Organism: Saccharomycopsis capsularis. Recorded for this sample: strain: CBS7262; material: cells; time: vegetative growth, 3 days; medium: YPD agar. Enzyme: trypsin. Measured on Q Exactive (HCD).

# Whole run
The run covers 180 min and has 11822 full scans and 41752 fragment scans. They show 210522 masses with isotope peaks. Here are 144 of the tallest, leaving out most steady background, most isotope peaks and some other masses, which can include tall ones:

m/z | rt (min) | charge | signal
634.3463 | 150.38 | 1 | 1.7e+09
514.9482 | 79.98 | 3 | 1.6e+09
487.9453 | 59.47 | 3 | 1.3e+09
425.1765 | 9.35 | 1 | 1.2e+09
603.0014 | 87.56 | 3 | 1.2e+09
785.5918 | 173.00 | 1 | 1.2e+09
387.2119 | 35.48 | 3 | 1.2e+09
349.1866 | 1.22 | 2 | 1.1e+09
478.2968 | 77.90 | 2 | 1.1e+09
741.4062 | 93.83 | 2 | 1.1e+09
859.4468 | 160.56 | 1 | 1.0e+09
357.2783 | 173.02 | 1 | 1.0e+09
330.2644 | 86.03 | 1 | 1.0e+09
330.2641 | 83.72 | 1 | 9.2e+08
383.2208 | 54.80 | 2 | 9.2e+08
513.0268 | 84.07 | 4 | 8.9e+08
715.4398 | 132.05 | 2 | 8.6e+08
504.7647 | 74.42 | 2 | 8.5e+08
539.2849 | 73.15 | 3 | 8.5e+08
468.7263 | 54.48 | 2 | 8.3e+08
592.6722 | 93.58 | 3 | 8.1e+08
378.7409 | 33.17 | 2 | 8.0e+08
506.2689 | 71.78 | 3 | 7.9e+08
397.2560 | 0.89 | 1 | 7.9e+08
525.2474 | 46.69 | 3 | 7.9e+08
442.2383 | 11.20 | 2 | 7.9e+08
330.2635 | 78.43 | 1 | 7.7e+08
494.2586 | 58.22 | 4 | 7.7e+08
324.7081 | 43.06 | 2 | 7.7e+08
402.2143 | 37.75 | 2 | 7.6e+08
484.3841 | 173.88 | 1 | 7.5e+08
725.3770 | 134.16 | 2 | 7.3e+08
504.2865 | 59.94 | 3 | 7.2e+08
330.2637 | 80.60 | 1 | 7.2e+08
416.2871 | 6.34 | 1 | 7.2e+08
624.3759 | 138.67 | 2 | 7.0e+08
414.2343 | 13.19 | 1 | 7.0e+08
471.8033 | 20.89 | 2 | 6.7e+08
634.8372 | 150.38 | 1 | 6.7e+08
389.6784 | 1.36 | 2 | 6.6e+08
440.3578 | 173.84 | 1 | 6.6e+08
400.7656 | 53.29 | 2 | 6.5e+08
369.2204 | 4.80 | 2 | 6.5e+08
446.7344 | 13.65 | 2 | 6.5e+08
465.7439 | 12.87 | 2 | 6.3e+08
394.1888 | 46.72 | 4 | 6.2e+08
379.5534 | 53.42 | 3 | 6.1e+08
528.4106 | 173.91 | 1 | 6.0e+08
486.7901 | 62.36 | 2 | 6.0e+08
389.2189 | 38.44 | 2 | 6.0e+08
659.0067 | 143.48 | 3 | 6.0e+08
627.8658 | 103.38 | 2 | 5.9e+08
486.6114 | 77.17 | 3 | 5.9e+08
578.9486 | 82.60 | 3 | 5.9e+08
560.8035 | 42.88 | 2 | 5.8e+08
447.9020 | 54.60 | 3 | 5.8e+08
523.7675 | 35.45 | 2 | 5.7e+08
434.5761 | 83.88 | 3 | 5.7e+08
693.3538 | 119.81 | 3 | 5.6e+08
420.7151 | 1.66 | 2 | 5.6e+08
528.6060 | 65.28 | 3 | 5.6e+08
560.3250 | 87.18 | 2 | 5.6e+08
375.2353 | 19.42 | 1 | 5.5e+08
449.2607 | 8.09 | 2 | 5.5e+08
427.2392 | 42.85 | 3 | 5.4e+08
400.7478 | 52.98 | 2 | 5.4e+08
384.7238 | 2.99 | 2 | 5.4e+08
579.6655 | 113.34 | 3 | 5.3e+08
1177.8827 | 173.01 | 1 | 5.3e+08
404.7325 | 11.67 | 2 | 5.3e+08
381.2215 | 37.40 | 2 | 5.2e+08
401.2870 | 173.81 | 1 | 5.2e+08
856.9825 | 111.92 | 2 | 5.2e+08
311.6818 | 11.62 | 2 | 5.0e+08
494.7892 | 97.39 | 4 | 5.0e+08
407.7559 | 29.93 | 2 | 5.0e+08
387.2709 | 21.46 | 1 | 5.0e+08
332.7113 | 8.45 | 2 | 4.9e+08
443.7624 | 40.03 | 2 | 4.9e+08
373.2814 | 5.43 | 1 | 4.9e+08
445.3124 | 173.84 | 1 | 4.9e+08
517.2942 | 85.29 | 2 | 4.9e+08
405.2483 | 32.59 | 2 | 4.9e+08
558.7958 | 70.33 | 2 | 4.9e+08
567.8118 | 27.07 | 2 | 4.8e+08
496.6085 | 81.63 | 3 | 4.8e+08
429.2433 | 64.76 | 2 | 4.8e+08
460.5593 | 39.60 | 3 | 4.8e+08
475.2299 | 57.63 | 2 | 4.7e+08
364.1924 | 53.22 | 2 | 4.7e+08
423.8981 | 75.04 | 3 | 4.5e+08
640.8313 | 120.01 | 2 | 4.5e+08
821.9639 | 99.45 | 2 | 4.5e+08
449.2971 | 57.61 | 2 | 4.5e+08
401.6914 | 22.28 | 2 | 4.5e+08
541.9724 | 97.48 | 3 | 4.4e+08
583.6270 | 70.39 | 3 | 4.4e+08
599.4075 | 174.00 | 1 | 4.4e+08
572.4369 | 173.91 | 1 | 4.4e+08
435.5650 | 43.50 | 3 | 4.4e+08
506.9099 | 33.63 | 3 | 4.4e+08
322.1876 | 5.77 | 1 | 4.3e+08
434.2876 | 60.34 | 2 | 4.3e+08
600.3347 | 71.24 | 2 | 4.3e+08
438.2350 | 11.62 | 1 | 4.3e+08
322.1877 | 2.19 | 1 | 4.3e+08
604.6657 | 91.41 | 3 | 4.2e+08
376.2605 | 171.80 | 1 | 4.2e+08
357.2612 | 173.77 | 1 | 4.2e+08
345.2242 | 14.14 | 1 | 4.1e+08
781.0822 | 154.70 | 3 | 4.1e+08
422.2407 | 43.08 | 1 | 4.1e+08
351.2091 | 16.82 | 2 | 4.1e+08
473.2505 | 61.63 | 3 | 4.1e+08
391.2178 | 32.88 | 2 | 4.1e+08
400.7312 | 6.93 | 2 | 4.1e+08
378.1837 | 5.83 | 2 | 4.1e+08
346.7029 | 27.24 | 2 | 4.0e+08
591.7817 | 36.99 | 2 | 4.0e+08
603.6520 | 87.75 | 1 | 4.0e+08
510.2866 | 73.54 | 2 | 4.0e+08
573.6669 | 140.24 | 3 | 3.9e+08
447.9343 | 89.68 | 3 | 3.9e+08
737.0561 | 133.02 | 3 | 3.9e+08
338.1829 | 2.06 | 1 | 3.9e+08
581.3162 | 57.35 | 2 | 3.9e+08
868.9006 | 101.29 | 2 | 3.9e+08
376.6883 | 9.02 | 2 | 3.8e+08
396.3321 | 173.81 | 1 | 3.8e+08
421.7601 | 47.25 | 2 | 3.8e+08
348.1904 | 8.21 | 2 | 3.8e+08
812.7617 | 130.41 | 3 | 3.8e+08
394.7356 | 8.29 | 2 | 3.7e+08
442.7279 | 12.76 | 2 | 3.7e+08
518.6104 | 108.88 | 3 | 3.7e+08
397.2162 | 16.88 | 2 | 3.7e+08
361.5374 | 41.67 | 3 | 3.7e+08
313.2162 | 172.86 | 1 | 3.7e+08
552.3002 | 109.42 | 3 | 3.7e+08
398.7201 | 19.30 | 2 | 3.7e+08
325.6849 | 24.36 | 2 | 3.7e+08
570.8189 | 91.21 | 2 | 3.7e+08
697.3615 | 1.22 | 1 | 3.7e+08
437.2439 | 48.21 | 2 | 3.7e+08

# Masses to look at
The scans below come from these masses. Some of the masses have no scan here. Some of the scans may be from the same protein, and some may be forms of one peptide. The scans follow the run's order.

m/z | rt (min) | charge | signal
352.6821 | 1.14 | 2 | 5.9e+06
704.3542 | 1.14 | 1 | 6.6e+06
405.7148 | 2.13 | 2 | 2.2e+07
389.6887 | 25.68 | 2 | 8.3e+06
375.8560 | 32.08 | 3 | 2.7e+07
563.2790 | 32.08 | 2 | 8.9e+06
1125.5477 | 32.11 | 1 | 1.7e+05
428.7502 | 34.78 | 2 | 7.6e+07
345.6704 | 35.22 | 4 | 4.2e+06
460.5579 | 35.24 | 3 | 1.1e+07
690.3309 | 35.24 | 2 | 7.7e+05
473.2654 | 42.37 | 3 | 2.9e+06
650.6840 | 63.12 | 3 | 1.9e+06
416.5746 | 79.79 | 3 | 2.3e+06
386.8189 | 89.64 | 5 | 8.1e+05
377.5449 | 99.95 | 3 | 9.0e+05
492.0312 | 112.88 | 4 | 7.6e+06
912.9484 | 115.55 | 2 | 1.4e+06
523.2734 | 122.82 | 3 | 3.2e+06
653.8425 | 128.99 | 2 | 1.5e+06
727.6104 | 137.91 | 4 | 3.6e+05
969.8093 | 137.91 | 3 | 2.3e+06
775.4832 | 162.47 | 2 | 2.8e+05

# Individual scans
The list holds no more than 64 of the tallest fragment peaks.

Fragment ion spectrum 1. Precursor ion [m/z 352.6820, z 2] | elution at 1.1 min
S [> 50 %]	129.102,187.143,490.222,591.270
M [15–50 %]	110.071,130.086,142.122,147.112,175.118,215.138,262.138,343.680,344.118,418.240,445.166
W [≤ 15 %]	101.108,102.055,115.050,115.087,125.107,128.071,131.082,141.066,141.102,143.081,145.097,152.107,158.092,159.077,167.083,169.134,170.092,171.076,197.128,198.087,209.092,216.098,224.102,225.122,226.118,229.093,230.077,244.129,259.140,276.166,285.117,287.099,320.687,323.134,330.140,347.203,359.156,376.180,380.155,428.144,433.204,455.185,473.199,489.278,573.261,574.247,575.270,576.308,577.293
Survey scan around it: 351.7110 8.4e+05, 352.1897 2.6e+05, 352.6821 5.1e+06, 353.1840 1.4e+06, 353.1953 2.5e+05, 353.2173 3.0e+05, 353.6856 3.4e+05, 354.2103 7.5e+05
Putative peptide: ITGGNDK
Estimated confidence: 99%
Matched peaks:
101.108	imm. K
115.050	int GG
129.102	y(1)-H2O
130.086	y(1)-NH3
131.082	int TG-CO
141.066	int TG-H2O
147.112	y(1)
159.077	int TG
187.143	a(2)
197.128	b(2)-H2O
198.087	int TGG-H2O
215.138	b(2)
216.098	int TGG
229.093	int GGN
230.077	int ND
244.129	y(2)-H2O
262.138	y(2)
287.099	int GND
330.140	int TGGN
344.118	int GGND
359.156	y(3)-NH3
376.180	y(3)
433.204	y(4)
473.199	y(5)-NH3
490.222	y(5)
573.261	y(6)-H2O
574.247	y(6)-NH3
591.270	y(6)

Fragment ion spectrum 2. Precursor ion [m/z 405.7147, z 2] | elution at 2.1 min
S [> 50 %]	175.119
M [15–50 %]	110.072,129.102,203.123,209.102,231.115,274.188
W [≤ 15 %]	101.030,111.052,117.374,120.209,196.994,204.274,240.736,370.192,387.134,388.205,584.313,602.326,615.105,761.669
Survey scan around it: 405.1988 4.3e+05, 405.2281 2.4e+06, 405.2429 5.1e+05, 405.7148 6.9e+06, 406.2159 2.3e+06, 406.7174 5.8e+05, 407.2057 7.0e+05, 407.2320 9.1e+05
Putative peptide: AHQAEVR
Estimated confidence: 75%
Other contenders: something unlisted (confidence 25%)
Matched peaks:
110.072	imm. H
175.119	y(1)
209.102	b(2)
274.188	y(2)
370.192	y(6)^2
584.313	y(5)-H2O
602.326	y(5)

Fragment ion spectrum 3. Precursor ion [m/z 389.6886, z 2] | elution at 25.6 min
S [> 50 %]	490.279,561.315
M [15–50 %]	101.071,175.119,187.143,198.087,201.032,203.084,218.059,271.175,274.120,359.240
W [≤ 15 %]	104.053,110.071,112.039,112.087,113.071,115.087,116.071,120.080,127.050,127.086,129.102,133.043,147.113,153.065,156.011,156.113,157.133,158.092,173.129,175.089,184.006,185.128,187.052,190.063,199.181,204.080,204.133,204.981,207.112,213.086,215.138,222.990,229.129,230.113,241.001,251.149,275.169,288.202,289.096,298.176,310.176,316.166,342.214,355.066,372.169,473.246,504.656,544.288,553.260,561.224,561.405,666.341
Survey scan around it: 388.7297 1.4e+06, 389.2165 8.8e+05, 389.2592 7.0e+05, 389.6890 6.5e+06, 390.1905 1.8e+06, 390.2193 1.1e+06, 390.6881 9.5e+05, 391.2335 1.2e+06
Putative peptide: GC[Carbamidomethyl]AMALR
Estimated confidence: 99%
Matched peaks:
104.053	imm. M
112.087	imm. R-NH3
133.043	imm. C(cam)
157.133	int AL-CO
158.092	y(1)-NH3
175.089	int AM-CO
175.119	y(1)
185.128	int AL
190.063	a(2)
203.084	int AM
218.059	b(2)
271.175	y(2)-NH3
274.120	int AMA
288.202	y(2)
289.096	b(3)
316.166	int MAL
342.214	y(3)-NH3
359.240	y(3)
490.279	y(4)
544.288	y(5)-NH3
561.315	y(5)

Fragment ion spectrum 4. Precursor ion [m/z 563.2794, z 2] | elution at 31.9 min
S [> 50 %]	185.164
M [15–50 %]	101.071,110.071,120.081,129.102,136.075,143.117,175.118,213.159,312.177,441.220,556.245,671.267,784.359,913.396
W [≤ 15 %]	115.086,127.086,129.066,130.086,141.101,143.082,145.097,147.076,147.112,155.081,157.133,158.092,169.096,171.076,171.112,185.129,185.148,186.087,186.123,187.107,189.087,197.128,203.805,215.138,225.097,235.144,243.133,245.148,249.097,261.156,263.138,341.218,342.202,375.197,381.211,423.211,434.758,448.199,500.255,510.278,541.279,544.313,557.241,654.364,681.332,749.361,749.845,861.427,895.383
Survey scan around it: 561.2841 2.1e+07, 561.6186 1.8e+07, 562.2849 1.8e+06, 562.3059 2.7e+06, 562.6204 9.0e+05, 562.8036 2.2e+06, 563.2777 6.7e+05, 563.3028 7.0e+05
Putative peptide: VIEIDDEHR
Estimated confidence: 99%
Matched peaks:
110.071	imm. H
158.092	y(1)-NH3
175.118	y(1)
185.164	a(2)
213.159	b(2)
215.138	int IE-CO
243.133	int IE
312.177	y(2)
342.202	b(3)
423.211	y(3)-H2O
441.220	y(3)
448.199	y(7)-H2O^2
556.245	y(4)
671.267	y(5)
784.359	y(6)
895.383	y(7)-H2O
913.396	y(7)

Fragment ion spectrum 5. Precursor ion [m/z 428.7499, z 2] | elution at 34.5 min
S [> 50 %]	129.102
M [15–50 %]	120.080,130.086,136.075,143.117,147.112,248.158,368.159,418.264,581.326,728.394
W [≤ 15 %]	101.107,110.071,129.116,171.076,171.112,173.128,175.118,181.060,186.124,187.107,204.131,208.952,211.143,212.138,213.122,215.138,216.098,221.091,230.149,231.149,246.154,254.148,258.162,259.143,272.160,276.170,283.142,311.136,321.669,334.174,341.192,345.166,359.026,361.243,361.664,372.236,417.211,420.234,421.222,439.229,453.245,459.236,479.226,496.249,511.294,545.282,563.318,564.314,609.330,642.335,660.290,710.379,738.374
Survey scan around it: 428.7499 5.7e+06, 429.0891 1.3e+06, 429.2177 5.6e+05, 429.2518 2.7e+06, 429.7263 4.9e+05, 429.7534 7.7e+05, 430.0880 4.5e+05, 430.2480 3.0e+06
Putative peptide: KFYGLTK
Estimated confidence: 99%
Matched peaks:
101.107	a(1)
120.080	imm. F
129.102	y(1)-H2O
130.086	y(1)-NH3
136.075	imm. Y
143.117	int GL-CO
147.112	y(1)
171.112	int GL
215.138	int LT
221.091	int YG
230.149	y(2)-H2O
248.158	y(2)
254.148	int GLT-H2O
258.162	b(2)-H2O
259.143	b(2)-NH3
272.160	int GLT
276.170	b(2)
283.142	int FY-CO
311.136	int FY
334.174	int YGL
361.243	y(3)
368.159	int FYG
418.264	y(4)
420.234	precursor-NH3^2
421.222	b(3)-H2O
439.229	b(3)
479.226	b(4)-NH3
496.249	b(4)
563.318	y(5)-H2O
581.326	y(5)
609.330	b(5)
710.379	b(6)
728.394	y(6)

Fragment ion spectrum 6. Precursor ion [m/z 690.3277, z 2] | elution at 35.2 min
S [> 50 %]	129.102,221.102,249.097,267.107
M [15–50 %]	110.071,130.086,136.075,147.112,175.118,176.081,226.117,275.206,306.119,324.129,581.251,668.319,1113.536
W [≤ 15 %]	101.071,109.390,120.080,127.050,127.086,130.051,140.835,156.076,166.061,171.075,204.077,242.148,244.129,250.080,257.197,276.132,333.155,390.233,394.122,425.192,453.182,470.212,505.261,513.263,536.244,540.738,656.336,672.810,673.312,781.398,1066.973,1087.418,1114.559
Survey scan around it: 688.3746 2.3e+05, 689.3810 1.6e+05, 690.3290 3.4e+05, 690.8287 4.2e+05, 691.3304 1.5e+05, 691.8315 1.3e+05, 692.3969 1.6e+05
Putative peptide: EHGFQIYDDKK
Estimated confidence: 90%
Matched peaks:
101.071	imm. Q
110.071	imm. H
120.080	imm. F
129.102	y(1)-H2O
130.086	y(1)-NH3
136.075	imm. Y
147.112	y(1)
242.148	int QI
244.129	int DK
249.097	b(2)-H2O
257.197	y(2)-H2O
267.107	b(2)
275.206	y(2)
276.132	int FQ
306.119	b(3)-H2O
324.129	b(3)
333.155	int GFQ
390.233	y(3)
394.122	int YDD
453.182	b(4)-H2O
470.212	int HGFQ
505.261	y(4)
581.251	b(5)-H2O
668.319	y(5)
781.398	y(6)
1113.536	y(9)

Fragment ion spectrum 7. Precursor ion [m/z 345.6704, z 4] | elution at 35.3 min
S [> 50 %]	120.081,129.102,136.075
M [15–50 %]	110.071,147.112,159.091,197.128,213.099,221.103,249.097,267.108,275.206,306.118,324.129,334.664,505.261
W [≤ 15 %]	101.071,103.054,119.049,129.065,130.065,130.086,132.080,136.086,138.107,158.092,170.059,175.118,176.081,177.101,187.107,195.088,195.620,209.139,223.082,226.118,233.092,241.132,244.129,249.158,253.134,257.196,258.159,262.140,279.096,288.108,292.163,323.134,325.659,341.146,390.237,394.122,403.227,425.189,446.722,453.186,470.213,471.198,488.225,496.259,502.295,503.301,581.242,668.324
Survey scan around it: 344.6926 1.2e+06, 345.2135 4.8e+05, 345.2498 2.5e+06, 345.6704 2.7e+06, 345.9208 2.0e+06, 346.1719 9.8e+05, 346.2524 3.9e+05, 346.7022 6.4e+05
The same neutral mass as scan 6, at another charge and at about the same time. The peaks in common include that scan's b(2), b(3), y(1), y(2), y(3), y(4) and y(5).
Putative peptide: EHGFQIYDDKK
Estimated confidence: 99%
Matched peaks:
101.071	imm. Q
110.071	imm. H
120.081	imm. F
129.102	y(1)-H2O
130.086	y(1)-NH3
136.075	imm. Y
138.107	y(2)^2
147.112	y(1)
187.107	y(3)-NH3^2
195.088	int HG
195.620	y(3)^2
244.129	y(4)-H2O^2
249.097	b(2)-H2O
253.134	y(4)^2
257.196	y(2)-H2O
267.108	b(2)
275.206	y(2)
279.096	int YD
306.118	b(3)-H2O
324.129	b(3)
325.659	y(5)-H2O^2
334.664	y(5)^2
390.237	y(3)
394.122	int YDD
446.722	y(7)-NH3^2
453.186	b(4)-H2O
470.213	int HGFQ
471.198	b(4)
505.261	y(4)
581.242	b(5)-H2O
668.324	y(5)

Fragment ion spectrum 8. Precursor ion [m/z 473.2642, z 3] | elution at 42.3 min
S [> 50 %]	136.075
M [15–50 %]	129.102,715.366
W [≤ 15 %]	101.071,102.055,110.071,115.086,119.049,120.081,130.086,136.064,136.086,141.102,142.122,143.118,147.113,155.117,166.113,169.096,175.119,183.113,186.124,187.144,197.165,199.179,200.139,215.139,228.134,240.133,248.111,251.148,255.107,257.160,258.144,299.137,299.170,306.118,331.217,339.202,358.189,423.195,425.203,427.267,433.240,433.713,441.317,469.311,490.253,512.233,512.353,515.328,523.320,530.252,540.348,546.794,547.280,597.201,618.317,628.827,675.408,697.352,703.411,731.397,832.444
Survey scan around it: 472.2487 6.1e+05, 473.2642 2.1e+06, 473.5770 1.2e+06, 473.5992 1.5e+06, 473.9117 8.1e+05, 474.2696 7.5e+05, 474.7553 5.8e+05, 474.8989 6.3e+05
Putative peptide: KLNIAYPANGTQK
Estimated confidence: 99%
Matched peaks:
101.071	imm. Q
129.102	y(1)-H2O
130.086	y(1)-NH3
136.075	imm. Y
141.102	int PA-CO
147.113	y(1)
169.096	int PA
200.139	int LN-CO
228.134	int LN
257.160	y(2)-H2O
258.144	y(2)-NH3
299.170	int NIA
339.202	b(3)-NH3
358.189	y(7)^2
433.240	y(4)
441.317	a(4)
469.311	b(4)
512.353	a(5)
523.320	b(5)-NH3
530.252	y(5)-NH3
540.348	b(5)
547.280	y(5)
618.317	y(6)
703.411	b(6)
715.366	y(7)

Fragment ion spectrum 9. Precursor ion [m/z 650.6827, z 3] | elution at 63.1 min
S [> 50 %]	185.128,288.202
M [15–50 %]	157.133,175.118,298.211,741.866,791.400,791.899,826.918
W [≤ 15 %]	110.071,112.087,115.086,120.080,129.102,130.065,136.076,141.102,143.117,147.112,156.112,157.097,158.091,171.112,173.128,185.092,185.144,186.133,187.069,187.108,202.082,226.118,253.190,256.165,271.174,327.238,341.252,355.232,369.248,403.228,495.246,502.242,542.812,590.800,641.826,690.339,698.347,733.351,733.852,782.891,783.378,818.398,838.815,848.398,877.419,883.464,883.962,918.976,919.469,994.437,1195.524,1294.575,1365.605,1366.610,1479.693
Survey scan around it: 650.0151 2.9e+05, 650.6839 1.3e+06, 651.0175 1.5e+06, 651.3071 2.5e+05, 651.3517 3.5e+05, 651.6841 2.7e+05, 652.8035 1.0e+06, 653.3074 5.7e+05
Putative peptide: LALAVSNTTK[Carbamidomethyl]GYRDDLR
Estimated confidence: 70%
Other contenders: something unlisted (confidence 30%)
Matched peaks:
112.087	imm. R-NH3
136.076	imm. Y
143.117	int AV-CO
157.133	a(2)
158.091	y(1)-NH3
171.112	int AV
175.118	y(1)
185.128	b(2)
186.133	b(2)+i
187.108	int VS
202.082	int SN
256.165	int ALA
271.174	y(2)-NH3
288.202	y(2)
298.211	b(3)
341.252	a(4)
355.232	int ALAV
369.248	b(4)
403.228	y(3)
590.800	y(9)^2
698.347	y(11)^2
733.351	y(12)-NH3^2
733.852	y(12)-NH3^2+i
741.866	y(12)^2
782.891	y(13)-NH3^2
791.400	y(13)^2
791.899	y(13)^2+i
818.398	y(14)-NH3^2
826.918	y(14)^2
877.419	y(7)-NH3
883.464	y(15)^2
883.962	y(15)^2+i
918.976	y(16)^2

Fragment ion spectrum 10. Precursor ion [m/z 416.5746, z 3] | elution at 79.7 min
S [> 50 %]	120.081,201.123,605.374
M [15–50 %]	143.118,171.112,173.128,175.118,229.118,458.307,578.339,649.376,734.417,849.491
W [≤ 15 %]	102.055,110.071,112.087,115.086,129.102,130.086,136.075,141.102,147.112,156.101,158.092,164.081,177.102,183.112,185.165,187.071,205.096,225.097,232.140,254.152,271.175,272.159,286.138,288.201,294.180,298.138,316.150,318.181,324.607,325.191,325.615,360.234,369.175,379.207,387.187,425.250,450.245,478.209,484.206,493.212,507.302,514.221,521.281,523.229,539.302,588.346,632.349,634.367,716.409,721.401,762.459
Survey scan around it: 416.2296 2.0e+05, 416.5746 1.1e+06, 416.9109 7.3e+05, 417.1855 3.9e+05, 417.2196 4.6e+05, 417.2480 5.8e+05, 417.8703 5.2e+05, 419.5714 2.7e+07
Putative peptide: VADISLAAFGRK
Estimated confidence: 99%
Matched peaks:
112.087	imm. R-NH3
120.081	imm. F
129.102	y(1)-H2O
130.086	y(1)-NH3
143.118	a(2)
147.112	y(1)
171.112	b(2)
254.152	y(4)^2
272.159	int SLA
286.138	b(3)
298.138	int DIS-H2O
316.150	int DIS
325.191	y(6)^2
360.234	y(3)
387.187	int ADIS
425.250	y(8)^2
507.302	y(4)
539.302	y(10)^2
578.339	y(5)
632.349	y(6)-NH3
649.376	y(6)
762.459	y(7)
849.491	y(8)

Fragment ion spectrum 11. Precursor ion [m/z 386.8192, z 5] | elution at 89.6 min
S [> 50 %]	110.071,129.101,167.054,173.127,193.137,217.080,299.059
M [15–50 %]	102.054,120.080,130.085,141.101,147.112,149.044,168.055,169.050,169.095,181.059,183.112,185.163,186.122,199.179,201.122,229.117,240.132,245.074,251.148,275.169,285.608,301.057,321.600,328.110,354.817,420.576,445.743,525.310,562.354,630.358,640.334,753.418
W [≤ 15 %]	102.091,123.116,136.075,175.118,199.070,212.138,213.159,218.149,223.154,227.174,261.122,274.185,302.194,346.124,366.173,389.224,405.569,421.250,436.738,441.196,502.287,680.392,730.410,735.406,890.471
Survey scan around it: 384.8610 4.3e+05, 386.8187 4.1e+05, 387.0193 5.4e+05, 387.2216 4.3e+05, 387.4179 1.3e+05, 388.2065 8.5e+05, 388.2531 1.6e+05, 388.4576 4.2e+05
Putative peptide: ILDEEVARLHLDHLGAK via the M+1 peak
Estimated confidence: 99%
Matched peaks:
102.054	imm. E
110.071	imm. H
129.101	y(1)-H2O
130.085	y(1)-NH3
147.112	y(1)
199.179	a(2)
201.122	y(2)-NH3
218.149	y(2)
227.174	b(2)
275.169	y(3)
366.173	int HLD
436.738	y(8)-H2O^2
445.743	y(8)^2
502.287	y(9)^2
525.310	y(5)
640.334	y(6)
735.406	y(7)-H2O
753.418	y(7)
890.471	y(8)

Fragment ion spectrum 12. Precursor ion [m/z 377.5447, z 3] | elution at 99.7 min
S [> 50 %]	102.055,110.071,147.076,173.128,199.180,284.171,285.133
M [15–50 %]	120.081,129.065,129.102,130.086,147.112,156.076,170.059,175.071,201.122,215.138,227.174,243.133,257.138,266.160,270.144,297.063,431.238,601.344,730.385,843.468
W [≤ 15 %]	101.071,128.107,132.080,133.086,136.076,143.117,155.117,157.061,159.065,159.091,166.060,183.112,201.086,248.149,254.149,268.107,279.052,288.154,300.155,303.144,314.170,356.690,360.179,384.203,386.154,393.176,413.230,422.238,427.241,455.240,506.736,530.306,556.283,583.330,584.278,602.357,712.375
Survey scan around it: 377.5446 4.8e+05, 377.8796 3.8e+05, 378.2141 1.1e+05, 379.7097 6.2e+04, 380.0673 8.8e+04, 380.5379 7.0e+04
Putative peptide: SSILEAVFHK
Estimated confidence: 99%
Matched peaks:
102.055	imm. E
110.071	imm. H
120.081	imm. F
129.102	y(1)-H2O
130.086	y(1)-NH3
147.076	a(2)
147.112	y(1)
157.061	b(2)-H2O
173.128	int SI-CO
175.071	b(2)
183.112	int SI-H2O
199.180	int IL-CO
201.086	int EA
201.122	int SI
215.138	int LE-CO
227.174	int IL
243.133	int LE
257.138	int FH-CO
266.160	y(2)-H2O
270.144	b(3)-H2O
284.171	y(2)
285.133	int FH
288.154	b(3)
300.155	int EAV
314.170	int LEA
356.690	y(6)-H2O^2
384.203	int VFH
413.230	y(7)-H2O^2
422.238	y(7)^2
431.238	y(3)
455.240	int AVFH
530.306	y(4)
601.344	y(5)
712.375	y(6)-H2O
730.385	y(6)
843.468	y(7)

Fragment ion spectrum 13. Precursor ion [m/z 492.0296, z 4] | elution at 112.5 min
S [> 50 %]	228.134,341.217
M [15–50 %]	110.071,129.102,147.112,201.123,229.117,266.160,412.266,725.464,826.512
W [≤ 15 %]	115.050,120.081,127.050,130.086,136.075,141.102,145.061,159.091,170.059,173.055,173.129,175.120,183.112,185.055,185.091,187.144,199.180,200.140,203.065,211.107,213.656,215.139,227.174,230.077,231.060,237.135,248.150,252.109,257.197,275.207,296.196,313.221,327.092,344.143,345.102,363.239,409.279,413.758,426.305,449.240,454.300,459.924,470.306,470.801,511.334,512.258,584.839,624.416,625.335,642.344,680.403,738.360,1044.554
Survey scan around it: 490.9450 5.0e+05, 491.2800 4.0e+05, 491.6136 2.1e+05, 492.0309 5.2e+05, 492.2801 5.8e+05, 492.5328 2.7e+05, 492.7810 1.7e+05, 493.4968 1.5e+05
Putative peptide: no confident match

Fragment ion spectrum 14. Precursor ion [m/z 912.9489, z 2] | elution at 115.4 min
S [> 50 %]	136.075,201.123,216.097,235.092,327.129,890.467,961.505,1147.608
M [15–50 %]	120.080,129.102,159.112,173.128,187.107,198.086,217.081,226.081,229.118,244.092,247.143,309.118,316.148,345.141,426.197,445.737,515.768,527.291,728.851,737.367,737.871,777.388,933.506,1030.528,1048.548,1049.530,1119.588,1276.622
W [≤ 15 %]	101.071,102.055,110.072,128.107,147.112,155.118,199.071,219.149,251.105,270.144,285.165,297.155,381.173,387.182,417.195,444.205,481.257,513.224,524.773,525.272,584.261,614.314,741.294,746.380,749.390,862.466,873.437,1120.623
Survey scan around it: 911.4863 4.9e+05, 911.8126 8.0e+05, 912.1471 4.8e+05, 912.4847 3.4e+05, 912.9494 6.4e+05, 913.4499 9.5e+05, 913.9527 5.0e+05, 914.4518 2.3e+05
Putative peptide: QRLESYIASVENTVTD
Estimated confidence: 99%
Matched peaks:
101.071	a(1)
102.055	imm. E
136.075	imm. Y
159.112	int SV-CO
173.128	int TV-CO
187.107	int SV
198.086	int NT-H2O
201.123	int TV
216.097	int NT
217.081	y(2)-H2O
226.081	int EN-H2O
229.118	int VE
235.092	y(2)
244.092	int EN
285.165	b(2)
316.148	y(3)-H2O
327.129	int ENT-H2O
345.141	int ENT
417.195	y(4)-H2O
444.205	int VENT
481.257	b(8)^2
515.768	b(9)-H2O^2
524.773	b(9)^2
525.272	b(9)^2+i
527.291	b(4)
614.314	b(5)
737.367	b(13)-H2O^2
737.871	b(13)-NH3^2
746.380	b(13)^2
749.390	a(6)
777.388	b(6)
873.437	b(7)-NH3
890.467	b(7)
933.506	a(8)
961.505	b(8)
1030.528	b(9)-H2O
1048.548	b(9)
1147.608	b(10)

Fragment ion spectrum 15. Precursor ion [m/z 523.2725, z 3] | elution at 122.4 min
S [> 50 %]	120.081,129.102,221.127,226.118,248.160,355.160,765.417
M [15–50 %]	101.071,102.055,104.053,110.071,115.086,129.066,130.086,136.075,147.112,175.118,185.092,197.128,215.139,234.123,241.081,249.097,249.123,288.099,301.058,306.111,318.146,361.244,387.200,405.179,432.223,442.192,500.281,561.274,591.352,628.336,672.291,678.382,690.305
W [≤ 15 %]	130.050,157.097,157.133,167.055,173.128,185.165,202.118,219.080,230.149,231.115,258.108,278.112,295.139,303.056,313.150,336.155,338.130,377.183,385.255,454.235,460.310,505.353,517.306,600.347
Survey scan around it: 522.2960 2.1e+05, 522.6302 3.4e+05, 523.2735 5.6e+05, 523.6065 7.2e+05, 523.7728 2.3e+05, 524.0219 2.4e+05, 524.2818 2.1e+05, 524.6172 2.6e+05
Putative peptide: TFAP[Oxidation]QEISSMVLTK
Estimated confidence: 30%
Other contenders: something unlisted (confidence 70%)
Matched peaks:
101.071	imm. Q
102.055	imm. E
104.053	imm. M
120.081	imm. F
129.102	y(1)-H2O
130.086	y(1)-NH3
147.112	y(1)
221.127	a(2)
230.149	y(2)-H2O
231.115	b(2)-H2O
248.160	y(2)
249.123	b(2)
288.099	int SSM-H2O
306.111	int SSM
313.150	int AP[Oxidation]Q
318.146	int SMV
361.244	y(3)
405.179	int SSMV
442.192	int AP[Oxidation]QE
460.310	y(4)
591.352	y(5)
672.291	b(6)-H2O
678.382	y(6)
690.305	b(6)
765.417	y(7)

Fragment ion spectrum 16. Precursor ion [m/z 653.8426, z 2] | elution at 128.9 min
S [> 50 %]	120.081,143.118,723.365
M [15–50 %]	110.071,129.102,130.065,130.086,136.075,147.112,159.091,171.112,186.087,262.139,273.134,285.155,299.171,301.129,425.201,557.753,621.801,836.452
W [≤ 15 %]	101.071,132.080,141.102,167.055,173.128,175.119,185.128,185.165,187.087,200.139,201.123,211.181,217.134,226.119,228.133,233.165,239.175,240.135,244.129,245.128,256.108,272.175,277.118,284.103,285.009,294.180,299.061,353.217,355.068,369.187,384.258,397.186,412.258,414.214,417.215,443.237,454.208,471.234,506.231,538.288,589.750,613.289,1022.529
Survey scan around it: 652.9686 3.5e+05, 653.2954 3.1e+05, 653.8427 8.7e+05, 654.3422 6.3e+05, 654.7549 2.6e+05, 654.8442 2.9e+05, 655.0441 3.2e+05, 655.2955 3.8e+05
Putative peptide: GLNWLANLYDK
Estimated confidence: 99%
Matched peaks:
129.102	y(1)-H2O
130.086	y(1)-NH3
136.075	imm. Y
143.118	a(2)
147.112	y(1)
159.091	imm. W
171.112	b(2)
185.128	int LA
186.087	int AN
200.139	int LN-CO
228.133	int LN
244.129	y(2)-H2O
262.139	y(2)
273.134	int NW-CO
285.155	b(3)
299.171	int LAN
301.129	int NW
412.258	int LANL
414.214	int LNW
425.201	y(3)
443.237	a(4)
454.208	b(4)-NH3
471.234	b(4)
538.288	y(4)
723.365	y(6)
836.452	y(7)
1022.529	y(8)

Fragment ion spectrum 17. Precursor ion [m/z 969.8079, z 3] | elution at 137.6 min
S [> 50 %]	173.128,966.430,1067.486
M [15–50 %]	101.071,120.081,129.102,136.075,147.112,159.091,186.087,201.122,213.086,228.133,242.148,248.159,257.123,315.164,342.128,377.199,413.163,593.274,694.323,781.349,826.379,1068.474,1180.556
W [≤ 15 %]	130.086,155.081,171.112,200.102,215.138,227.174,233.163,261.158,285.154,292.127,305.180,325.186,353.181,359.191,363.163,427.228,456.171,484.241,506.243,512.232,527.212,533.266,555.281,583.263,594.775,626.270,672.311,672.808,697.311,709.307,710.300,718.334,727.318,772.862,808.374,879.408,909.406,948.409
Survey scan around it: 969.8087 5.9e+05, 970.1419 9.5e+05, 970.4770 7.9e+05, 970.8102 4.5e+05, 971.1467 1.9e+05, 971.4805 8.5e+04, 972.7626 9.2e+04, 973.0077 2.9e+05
Putative peptide: SINPDEAVAYGAAVQGAILTGQSTSEETK
Estimated confidence: 99%
Matched peaks:
101.071	imm. Q
129.102	y(1)-H2O
130.086	y(1)-NH3
136.075	imm. Y
147.112	y(1)
171.112	int AV
173.128	a(2)
186.087	int QG
200.102	int GAA
201.122	b(2)
213.086	int PD
215.138	int LT
227.174	int IL
228.133	int IN
242.148	int AVA
248.159	y(2)
257.123	int QGA
285.154	int VQG
292.127	int AYG
315.164	b(3)
325.186	int INP
342.128	int PDE
359.191	y(3)-H2O
363.163	int AYGA
377.199	y(3)
413.163	int PDEA
456.171	int NPDE
506.243	y(4)
512.232	int PDEAV
593.274	y(5)
694.323	y(6)
709.307	b(7)-H2O
710.300	b(7)-NH3
727.318	b(7)
781.349	y(7)
808.374	b(8)-H2O
826.379	b(8)
879.408	b(9)-H2O
909.406	y(8)
948.409	y(9)-H2O
966.430	y(9)
1067.486	y(10)
1180.556	y(11)

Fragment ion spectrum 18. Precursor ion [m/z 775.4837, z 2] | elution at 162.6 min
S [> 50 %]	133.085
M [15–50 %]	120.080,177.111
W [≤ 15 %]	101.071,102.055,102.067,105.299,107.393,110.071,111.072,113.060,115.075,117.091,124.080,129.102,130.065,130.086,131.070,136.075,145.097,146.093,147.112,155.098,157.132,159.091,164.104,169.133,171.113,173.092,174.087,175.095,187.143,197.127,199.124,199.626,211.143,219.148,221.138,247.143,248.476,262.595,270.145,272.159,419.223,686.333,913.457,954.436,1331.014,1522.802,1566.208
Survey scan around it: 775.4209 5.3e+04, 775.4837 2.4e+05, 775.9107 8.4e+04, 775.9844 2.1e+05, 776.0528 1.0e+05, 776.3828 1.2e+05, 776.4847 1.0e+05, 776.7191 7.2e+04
Putative peptide: unidentified

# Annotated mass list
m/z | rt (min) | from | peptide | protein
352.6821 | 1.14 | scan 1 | ITGGNDK | 40S ribosomal protein S6 (A0AAV5QPE7)
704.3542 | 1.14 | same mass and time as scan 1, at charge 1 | ITGGNDK | 40S ribosomal protein S6 (A0AAV5QPE7)
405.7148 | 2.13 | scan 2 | AHQAEVR (uncertain) | 40S ribosomal protein S6 (A0AAV5QPE7), if the peptide is right
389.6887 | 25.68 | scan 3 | GC[Carbamidomethyl]AMALR | Adenosylhomocysteinase (A0AAV5QFK5)
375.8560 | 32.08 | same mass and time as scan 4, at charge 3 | VIEIDDEHR | 40S ribosomal protein S6 (A0AAV5QPE7)
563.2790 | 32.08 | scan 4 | VIEIDDEHR | 40S ribosomal protein S6 (A0AAV5QPE7)
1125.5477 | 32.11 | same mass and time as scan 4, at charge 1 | VIEIDDEHR | 40S ribosomal protein S6 (A0AAV5QPE7)
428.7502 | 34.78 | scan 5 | KFYGLTK | 40S ribosomal protein S6 (A0AAV5QPE7)
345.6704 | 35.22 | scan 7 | EHGFQIYDDKK | Proteasome core particle subunit alpha 5 (A0AAV5QGL2)
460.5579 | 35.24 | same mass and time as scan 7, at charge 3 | EHGFQIYDDKK | Proteasome core particle subunit alpha 5 (A0AAV5QGL2)
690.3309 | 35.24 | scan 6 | EHGFQIYDDKK | Proteasome core particle subunit alpha 5 (A0AAV5QGL2)
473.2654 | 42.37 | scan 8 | KLNIAYPANGTQK | 40S ribosomal protein S6 (A0AAV5QPE7)
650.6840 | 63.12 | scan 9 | LALAVSNTTK[Carbamidomethyl]GYRDDLR (uncertain) | Ribosomal eL28/Mak16 domain-containing protein (A0AAV5QJP6), if the peptide is right
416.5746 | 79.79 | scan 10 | VADISLAAFGRK | Adenosylhomocysteinase (A0AAV5QFK5)
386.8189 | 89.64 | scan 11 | ILDEEVARLHLDHLGAK via the M+1 peak | Adenosylhomocysteinase (A0AAV5QFK5)
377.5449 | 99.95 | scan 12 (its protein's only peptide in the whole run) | SSILEAVFHK | GTP-binding protein (A0AAV5QPM6) (rests on one peptide)
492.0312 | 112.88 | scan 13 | not assigned | -
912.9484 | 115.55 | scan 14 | QRLESYIASVENTVTD | non-chaperonin molecular chaperone ATPase (A0AAV5QHV0)
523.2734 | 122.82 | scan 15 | TFAP[Oxidation]QEISSMVLTK (only a guess) | non-chaperonin molecular chaperone ATPase (A0AAV5QHV0), if the peptide is right
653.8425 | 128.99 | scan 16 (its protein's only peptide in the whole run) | GLNWLANLYDK | Chromatin-remodeling ATPase INO80 (A0AAV5QIG5) (rests on one peptide)
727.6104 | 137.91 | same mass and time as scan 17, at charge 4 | SINPDEAVAYGAAVQGAILTGQSTSEETK | non-chaperonin molecular chaperone ATPase (A0AAV5QHV0)
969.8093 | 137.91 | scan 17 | SINPDEAVAYGAAVQGAILTGQSTSEETK | non-chaperonin molecular chaperone ATPase (A0AAV5QHV0)
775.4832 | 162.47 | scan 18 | not assigned | -

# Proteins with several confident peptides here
- Scans 1, 4, 5 and 8: 4 peptides of 40S ribosomal protein S6 (DASC09_037600, A0AAV5QPE7, Saccharomycopsis crataegensis). These scans cover residues 2-23, 52-58 and 143-149 of its 237 residues. Scan 2 may belong here too.
- Scans 3, 10 and 11: 3 peptides of Adenosylhomocysteinase (DASC09_007320, A0AAV5QFK5, Saccharomycopsis crataegensis). These scans cover residues 8-19, 228-234 and 404-420 of its 447 residues.
- Scans 14 and 17: 2 peptides of non-chaperonin molecular chaperone ATPase (DASC09_016830, A0AAV5QHV0, Saccharomycopsis crataegensis). These scans cover residues 362-390 and 541-556 of its 610 residues. Scan 15 may belong here too.